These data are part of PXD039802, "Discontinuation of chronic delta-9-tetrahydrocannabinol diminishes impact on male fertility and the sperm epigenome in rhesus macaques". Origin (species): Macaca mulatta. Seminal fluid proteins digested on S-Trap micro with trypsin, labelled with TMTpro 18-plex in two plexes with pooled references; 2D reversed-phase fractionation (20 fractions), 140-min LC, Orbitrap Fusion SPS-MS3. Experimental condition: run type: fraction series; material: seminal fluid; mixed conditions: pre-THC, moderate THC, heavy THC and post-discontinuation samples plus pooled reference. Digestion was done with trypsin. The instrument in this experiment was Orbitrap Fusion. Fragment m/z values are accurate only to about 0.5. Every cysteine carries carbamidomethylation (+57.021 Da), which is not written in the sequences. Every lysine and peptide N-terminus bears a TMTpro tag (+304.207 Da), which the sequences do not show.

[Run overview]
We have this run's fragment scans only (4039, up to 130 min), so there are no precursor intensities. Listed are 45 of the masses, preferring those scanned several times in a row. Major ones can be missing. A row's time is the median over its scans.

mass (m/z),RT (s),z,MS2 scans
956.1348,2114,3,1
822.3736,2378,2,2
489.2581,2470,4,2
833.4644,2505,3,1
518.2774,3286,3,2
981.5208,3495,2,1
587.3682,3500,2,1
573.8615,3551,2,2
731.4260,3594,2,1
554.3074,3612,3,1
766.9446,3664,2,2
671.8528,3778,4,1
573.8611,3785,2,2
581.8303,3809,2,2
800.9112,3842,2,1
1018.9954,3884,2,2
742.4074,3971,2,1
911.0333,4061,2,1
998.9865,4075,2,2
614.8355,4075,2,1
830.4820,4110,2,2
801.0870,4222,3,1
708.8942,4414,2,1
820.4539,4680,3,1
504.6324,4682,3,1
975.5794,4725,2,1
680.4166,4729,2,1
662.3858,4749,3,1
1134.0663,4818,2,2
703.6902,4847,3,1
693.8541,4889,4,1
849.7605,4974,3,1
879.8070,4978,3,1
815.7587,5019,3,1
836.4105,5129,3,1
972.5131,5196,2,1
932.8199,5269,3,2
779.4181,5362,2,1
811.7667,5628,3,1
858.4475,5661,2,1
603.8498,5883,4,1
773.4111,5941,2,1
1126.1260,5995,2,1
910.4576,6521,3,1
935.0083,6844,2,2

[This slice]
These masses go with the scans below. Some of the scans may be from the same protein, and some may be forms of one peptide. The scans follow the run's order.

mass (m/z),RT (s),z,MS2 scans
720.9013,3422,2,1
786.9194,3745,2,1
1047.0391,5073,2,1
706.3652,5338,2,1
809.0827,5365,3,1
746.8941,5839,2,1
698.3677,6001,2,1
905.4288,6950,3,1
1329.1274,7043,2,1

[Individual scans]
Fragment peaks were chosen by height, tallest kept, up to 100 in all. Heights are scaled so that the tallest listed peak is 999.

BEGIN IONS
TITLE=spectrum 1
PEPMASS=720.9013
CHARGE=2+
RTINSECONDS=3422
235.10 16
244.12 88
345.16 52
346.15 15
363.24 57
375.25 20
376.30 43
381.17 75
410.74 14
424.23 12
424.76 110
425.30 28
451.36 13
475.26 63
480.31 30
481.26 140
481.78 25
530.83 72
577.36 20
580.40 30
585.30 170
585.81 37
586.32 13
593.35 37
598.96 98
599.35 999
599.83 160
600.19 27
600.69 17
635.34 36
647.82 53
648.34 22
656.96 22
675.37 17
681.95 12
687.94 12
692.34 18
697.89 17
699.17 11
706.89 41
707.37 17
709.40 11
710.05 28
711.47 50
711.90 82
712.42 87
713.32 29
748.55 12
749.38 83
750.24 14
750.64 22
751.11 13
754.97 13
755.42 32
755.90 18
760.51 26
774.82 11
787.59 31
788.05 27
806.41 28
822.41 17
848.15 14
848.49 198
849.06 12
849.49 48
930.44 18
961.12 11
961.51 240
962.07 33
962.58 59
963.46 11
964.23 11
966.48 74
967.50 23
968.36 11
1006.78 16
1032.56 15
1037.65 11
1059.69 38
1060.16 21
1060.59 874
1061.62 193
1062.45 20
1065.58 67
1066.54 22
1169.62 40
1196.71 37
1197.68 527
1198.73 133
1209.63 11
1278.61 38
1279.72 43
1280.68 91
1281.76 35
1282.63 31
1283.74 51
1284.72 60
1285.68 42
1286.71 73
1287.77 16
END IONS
Leading candidate: AVCGGVLVHPQ
Certainty: 0.99
Protein: Prostate-specific antigen (KLK3, P33619)
Assignments:
- 244.12: y2
- 363.24: y3-H2O
- 376.30: b1
- 381.17: y3
- 475.26: b2
- 480.31: y4
- 593.35: y5
- 599.35: b9^2
- 635.34: b3
- 711.90: precursor-H2O^2
- 749.38: y7 or b5
- 806.41: y8
- 848.49: b6
- 961.51: b7
- 966.48: y9
- 967.50: y9 isotope
- 1060.59: b8
- 1061.62: b8 isotope
- 1065.58: y10
- 1066.54: y10 isotope
- 1169.62: a9
- 1197.68: b9
- 1198.73: b9 isotope

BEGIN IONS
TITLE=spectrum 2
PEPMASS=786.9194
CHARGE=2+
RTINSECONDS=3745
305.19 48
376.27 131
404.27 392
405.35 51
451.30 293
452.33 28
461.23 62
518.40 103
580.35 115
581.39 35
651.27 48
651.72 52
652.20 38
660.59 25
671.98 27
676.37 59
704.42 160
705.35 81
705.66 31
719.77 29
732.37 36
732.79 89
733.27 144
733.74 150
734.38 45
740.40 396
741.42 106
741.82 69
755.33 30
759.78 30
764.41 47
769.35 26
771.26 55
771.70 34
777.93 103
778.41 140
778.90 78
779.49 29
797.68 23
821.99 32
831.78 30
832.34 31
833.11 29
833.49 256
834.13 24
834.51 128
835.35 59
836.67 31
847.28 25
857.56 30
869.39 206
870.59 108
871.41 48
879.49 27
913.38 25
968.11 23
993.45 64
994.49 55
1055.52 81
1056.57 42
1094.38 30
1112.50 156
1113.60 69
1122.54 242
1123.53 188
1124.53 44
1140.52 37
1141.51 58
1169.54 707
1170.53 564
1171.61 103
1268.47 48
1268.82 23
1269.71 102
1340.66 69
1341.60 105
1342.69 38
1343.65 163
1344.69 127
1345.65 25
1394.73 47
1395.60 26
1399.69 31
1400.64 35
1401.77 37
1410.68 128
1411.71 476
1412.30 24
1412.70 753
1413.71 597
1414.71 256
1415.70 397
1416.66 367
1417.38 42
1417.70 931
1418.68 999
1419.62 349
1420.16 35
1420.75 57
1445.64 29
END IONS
Leading candidate: VGGWECEK
Certainty: 0.99
Protein: Prostate-specific antigen (KLK3, P33619)
Assignments:
- 376.27: a1
- 404.27: b1
- 405.35: b1 isotope
- 451.30: y1
- 452.33: y1 isotope
- 461.23: b2
- 518.40: b3
- 580.35: y2
- 581.39: y2 isotope
- 676.37: a4
- 704.42: b4
- 705.35: b4 isotope
- 740.40: y3
- 741.42: y3 isotope
- 777.93: precursor-H2O^2
- 833.49: b5
- 869.39: y4
- 993.45: b6
- 1055.52: y5
- 1056.57: y5 isotope
- 1112.50: y6
- 1113.60: y6 isotope
- 1122.54: b7
- 1123.53: b7 isotope
- 1169.54: y7
- 1170.53: y7 isotope

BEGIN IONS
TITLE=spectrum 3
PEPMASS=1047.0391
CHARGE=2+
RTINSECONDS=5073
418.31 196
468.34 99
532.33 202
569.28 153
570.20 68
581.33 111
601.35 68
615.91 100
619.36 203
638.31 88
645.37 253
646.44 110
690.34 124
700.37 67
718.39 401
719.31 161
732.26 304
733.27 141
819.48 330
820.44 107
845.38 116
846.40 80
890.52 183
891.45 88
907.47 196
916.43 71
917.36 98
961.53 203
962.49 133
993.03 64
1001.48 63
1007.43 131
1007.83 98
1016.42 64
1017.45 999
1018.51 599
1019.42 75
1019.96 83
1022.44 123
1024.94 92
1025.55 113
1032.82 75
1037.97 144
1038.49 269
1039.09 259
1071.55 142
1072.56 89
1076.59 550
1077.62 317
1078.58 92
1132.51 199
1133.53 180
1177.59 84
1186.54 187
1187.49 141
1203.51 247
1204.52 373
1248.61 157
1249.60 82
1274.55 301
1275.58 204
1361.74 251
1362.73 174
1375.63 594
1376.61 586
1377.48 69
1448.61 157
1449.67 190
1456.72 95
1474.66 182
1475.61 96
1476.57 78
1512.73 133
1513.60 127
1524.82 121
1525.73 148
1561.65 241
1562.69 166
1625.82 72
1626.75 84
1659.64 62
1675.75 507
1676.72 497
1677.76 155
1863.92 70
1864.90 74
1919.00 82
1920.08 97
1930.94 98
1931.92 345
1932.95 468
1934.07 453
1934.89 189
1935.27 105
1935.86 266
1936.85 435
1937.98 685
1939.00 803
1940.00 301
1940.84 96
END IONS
Leading candidate: YLGPGDDSSHDLMLLR
Certainty: 0.90
Protein: Prostate-specific antigen (KLK3, P33619)
Assignments:
- 468.34: b1
- 532.33: y4
- 581.33: b2
- 638.31: b3
- 645.37: y5
- 646.44: y5 isotope
- 907.47: b6
- 1022.44: b7
- 1037.97: precursor-H2O^2
- 1071.55: y9
- 1072.56: y9 isotope
- 1186.54: y10
- 1187.49: y10 isotope
- 1448.61: b11
- 1512.73: y14
- 1513.60: y14 isotope
- 1561.65: b12
- 1562.69: b12 isotope
- 1625.82: y15
- 1626.75: y15 isotope
- 1919.00: b15
- 1920.08: b15 isotope

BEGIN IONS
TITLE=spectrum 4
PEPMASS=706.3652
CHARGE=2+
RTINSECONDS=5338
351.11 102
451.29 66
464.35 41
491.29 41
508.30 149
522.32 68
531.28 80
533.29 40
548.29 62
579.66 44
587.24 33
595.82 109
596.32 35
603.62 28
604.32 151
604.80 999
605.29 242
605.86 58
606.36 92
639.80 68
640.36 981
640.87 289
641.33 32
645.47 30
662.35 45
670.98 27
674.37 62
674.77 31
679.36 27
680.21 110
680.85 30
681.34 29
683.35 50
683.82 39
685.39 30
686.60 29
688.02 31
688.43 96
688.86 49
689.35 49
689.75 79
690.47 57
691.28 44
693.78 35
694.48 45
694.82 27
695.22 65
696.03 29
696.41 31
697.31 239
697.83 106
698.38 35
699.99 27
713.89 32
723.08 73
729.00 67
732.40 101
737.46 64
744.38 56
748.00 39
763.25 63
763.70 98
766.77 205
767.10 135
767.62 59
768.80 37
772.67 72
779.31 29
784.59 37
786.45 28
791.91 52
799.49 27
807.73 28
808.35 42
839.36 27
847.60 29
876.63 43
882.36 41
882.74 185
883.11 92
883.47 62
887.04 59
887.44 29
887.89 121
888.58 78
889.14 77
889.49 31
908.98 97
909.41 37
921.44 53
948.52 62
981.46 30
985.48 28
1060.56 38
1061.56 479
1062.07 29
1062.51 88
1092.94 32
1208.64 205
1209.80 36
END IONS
Leading candidate: WIQDTIM(ox)AN
Certainty: 0.99
Protein: Prostate-specific antigen (KLK3, P33619)
Assignments:
- 351.11: y3
- 491.29: b1
- 604.32: b2
- 662.35: y6-H2O
- 680.21: y6
- 697.31: precursor-H2O^2
- 732.40: b3
- 808.35: y7
- 921.44: y8
- 948.52: b5
- 1061.56: b6
- 1208.64: b7
- 1209.80: b7 isotope

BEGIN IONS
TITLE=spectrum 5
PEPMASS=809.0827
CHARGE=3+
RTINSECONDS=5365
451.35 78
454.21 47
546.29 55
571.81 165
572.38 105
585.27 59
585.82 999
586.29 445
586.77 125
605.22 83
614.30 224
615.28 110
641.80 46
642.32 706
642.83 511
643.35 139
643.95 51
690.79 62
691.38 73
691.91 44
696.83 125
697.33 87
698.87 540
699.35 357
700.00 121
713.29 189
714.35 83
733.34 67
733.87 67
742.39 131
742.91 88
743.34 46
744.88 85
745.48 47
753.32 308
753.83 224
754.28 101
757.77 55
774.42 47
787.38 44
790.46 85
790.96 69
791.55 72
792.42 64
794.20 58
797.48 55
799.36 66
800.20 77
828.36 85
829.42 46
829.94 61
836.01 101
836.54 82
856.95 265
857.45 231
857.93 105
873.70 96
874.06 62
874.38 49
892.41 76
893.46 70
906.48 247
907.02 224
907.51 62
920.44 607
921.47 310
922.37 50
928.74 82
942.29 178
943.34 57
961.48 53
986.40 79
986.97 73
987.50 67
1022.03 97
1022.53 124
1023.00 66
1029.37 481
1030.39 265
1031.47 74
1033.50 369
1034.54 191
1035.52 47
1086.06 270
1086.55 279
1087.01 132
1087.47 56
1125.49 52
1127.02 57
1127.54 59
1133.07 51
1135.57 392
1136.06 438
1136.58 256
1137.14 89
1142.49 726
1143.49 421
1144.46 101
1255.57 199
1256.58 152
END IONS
Leading candidate: LQCVDLHIISNDVCAQVH
Certainty: 0.99
Protein: Prostate-specific antigen (KLK3, P33619)
Assignments:
- 454.21: y4
- 546.29: b2
- 571.81: y10^2
- 585.82: b7^2
- 614.30: y5
- 615.28: y5 isotope
- 642.32: b8^2
- 696.83: y12^2
- 698.87: b9^2
- 713.29: y6
- 714.35: y6 isotope
- 742.39: b10^2
- 753.32: y13^2
- 787.38: b4-H2O
- 790.46: b11-H2O^2
- 799.36: b11^2
- 828.36: y7
- 829.42: y7 isotope
- 856.95: b12^2
- 906.48: b13^2
- 920.44: b5
- 921.47: b5 isotope
- 942.29: y8
- 943.34: y8 isotope
- 1022.03: b15^2
- 1029.37: y9
- 1030.39: y9 isotope
- 1033.50: b6
- 1034.54: b6 isotope
- 1086.06: b16^2
- 1125.49: y10-NH3
- 1136.06: b17^2
- 1142.49: y10
- 1143.49: y10 isotope
- 1255.57: y11
- 1256.58: y11 isotope

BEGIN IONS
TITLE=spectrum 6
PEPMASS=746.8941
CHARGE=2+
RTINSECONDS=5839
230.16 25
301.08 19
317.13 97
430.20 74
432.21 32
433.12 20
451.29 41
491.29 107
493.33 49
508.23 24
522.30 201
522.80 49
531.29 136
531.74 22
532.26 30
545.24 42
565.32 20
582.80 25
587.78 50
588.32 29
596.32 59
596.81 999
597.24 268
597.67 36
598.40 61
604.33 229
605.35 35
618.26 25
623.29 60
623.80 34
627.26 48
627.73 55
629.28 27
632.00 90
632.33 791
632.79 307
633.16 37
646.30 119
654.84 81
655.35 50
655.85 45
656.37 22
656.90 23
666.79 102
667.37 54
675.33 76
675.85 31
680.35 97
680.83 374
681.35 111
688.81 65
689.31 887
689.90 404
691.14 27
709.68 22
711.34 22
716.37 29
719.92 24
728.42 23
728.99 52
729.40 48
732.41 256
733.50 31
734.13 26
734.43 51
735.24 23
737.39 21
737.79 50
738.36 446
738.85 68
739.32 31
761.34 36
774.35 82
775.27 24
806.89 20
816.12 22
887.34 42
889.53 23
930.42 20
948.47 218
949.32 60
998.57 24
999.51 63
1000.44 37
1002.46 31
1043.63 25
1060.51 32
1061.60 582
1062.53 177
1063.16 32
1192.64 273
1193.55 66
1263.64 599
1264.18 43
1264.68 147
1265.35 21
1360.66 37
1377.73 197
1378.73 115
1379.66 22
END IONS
Relative to scan 4, this peptide measures about 81.06 Da heavier. The peaks in common include that scan's b1, b2, b3, b5 and b6. Shifted by that mass: scan 4's y3 to 432.21 (y4 here), y6 to 761.34 (y7 here), y8 to 1002.46 (y9 here).
Leading candidate: WIQDTIMANP
Certainty: 0.99
Protein: Prostate-specific antigen (KLK3, P33619)
Assignments:
- 230.16: y2
- 301.08: y3
- 432.21: y4
- 491.29: b1
- 545.24: y5
- 604.33: b2
- 605.35: b2 isotope
- 629.28: y6-NH3
- 646.30: y6
- 732.41: b3
- 733.50: b3 isotope
- 738.36: precursor-H2O^2
- 761.34: y7
- 930.42: b5-H2O
- 948.47: b5
- 949.32: b5 isotope
- 1002.46: y9
- 1043.63: b6-H2O
- 1061.60: b6
- 1062.53: b6 isotope
- 1192.64: b7
- 1193.55: b7 isotope
- 1263.64: b8
- 1360.66: b9-NH3
- 1377.73: b9
- 1378.73: b9 isotope

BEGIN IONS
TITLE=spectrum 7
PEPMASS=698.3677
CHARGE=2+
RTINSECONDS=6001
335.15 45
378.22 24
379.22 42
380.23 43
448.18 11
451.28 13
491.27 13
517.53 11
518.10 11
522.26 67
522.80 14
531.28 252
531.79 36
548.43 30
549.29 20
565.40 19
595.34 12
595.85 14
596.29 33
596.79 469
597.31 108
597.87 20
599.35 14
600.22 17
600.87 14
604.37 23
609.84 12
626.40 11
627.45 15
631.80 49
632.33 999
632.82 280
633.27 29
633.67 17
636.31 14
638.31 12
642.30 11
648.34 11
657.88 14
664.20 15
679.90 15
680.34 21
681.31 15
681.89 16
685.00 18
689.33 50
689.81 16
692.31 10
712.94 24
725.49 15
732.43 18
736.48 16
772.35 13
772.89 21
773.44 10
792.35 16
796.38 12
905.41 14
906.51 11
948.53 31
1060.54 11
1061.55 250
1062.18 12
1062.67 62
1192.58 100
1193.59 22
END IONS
Against scan 4, this peptide measures about 15.99 Da lighter. The peaks in common include scan 4's b2, b5 and b6. Moved by the same mass: scan 4's b7 to 1192.58, y3 to 335.15.
Leading candidate: WIQDTIMAN
Certainty: 0.99
Protein: Prostate-specific antigen (KLK3, P33619)
Assignments:
- 335.15: y3
- 531.28: y5-H2O
- 604.37: b2
- 689.33: precursor-H2O^2
- 948.53: b5
- 1061.55: b6
- 1192.58: b7
- 1193.59: b7 isotope

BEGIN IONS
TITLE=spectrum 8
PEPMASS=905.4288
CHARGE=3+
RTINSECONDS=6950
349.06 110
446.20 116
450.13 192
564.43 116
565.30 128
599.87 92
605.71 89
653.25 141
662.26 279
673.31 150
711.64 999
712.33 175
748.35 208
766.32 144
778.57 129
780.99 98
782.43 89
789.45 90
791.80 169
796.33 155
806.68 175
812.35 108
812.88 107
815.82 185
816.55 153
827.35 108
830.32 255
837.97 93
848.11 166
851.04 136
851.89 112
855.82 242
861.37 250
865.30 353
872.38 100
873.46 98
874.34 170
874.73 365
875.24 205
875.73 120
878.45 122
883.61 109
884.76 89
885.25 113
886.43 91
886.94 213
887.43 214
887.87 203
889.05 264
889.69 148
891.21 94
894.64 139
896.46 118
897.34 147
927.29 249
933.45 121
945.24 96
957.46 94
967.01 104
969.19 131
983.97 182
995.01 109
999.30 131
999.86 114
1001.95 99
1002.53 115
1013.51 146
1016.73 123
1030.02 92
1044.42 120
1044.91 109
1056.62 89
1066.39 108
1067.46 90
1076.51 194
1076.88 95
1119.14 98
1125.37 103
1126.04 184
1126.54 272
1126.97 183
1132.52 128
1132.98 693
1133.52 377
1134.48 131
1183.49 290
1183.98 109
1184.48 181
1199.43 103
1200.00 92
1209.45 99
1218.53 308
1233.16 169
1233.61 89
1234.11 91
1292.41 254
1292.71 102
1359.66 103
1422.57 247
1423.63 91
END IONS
Leading candidate: STCSGDSGGPLVCDGVLQGITSWG
Certainty: 0.90
Protein: Prostate-specific antigen (KLK3, P33619)
Assignments:
- 349.06: y3
- 450.13: y4
- 653.25: b3
- 711.64: b12^2
- 748.35: y7
- 791.80: b13^2
- 861.37: y8
- 983.97: b17^2
- 999.30: b7
- 1076.51: b19^2
- 1132.52: y11
- 1132.98: b20^2
- 1183.49: b21^2
- 1292.41: y12
- 1422.57: b12
- 1423.63: b12 isotope

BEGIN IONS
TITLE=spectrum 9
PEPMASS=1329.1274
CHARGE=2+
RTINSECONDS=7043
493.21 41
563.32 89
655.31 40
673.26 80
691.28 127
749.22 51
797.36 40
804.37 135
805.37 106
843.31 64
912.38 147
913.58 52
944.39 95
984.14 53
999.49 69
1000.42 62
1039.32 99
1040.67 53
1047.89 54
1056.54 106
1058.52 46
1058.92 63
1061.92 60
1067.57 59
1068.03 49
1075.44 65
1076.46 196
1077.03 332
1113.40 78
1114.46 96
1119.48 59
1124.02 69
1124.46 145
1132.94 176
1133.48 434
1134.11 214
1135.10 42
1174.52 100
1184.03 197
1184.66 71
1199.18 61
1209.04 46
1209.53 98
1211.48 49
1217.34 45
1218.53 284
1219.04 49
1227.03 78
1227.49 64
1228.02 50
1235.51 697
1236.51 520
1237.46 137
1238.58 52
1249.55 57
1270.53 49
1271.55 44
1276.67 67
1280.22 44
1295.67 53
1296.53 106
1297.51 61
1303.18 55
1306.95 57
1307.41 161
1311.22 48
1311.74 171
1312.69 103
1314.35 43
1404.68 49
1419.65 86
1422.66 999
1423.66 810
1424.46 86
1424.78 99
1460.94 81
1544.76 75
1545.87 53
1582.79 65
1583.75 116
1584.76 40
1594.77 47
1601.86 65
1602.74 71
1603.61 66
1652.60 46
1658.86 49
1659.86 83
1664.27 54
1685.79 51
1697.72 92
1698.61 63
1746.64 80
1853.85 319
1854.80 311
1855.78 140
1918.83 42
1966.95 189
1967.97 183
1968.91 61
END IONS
Against scan 8, this peptide measures about 57.02 Da lighter. The peaks in common include that scan's b7 and b12. Moved by the same mass: scan 8's y7 to 691.28 (y6 here), y8 to 804.37 (y7 here), y11 to 1075.44 (y10 here), y12 to 1235.51 (y11 here).
Leading candidate: STCSGDSGGPLVCDGVLQGITSW
Certainty: 0.99
Protein: Prostate-specific antigen (KLK3, P33619)
Assignments:
- 493.21: b2
- 563.32: y5
- 673.26: y6-H2O
- 691.28: y6
- 797.36: b5
- 804.37: y7
- 912.38: b6
- 913.58: b6 isotope
- 999.49: b7
- 1056.54: b8
- 1058.52: y10-NH3
- 1075.44: y10
- 1113.40: b9
- 1218.53: y11-NH3
- 1235.51: y11
- 1236.51: y11 isotope
- 1295.67: a11
- 1404.68: b12-H2O
- 1422.66: b12
- 1423.66: b12 isotope
- 1544.76: y14
- 1545.87: y14 isotope
- 1582.79: b13
- 1583.75: y15-H2O
- 1601.86: y15
- 1602.74: y15 isotope
- 1658.86: y16
- 1697.72: b14
- 1698.61: b14 isotope
- 1853.85: b16
- 1854.80: b16 isotope
- 1966.95: b17
- 1967.97: b17 isotope

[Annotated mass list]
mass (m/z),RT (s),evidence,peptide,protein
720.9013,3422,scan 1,AVCGGVLVHPQ,KLK3
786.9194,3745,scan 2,VGGWECEK,KLK3
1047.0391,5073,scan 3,YLGPGDDSSHDLMLLR,KLK3
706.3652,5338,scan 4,WIQDTIM(ox)AN,KLK3
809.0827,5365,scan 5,LQCVDLHIISNDVCAQVH,KLK3
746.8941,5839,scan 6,WIQDTIMANP,KLK3
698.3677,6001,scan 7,WIQDTIMAN,KLK3
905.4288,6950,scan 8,STCSGDSGGPLVCDGVLQGITSWG,KLK3
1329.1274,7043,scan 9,STCSGDSGGPLVCDGVLQGITSW,KLK3

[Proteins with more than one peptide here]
- Scans 1, 2, 3, 4, 5, 6, 7, 8 and 9: 8 peptides of Prostate-specific antigen (KLK3, P33619). These scans cover residues 26-33, 48-58, 110-125, 171-188, 207-230 and 252-261 of its 261 residues.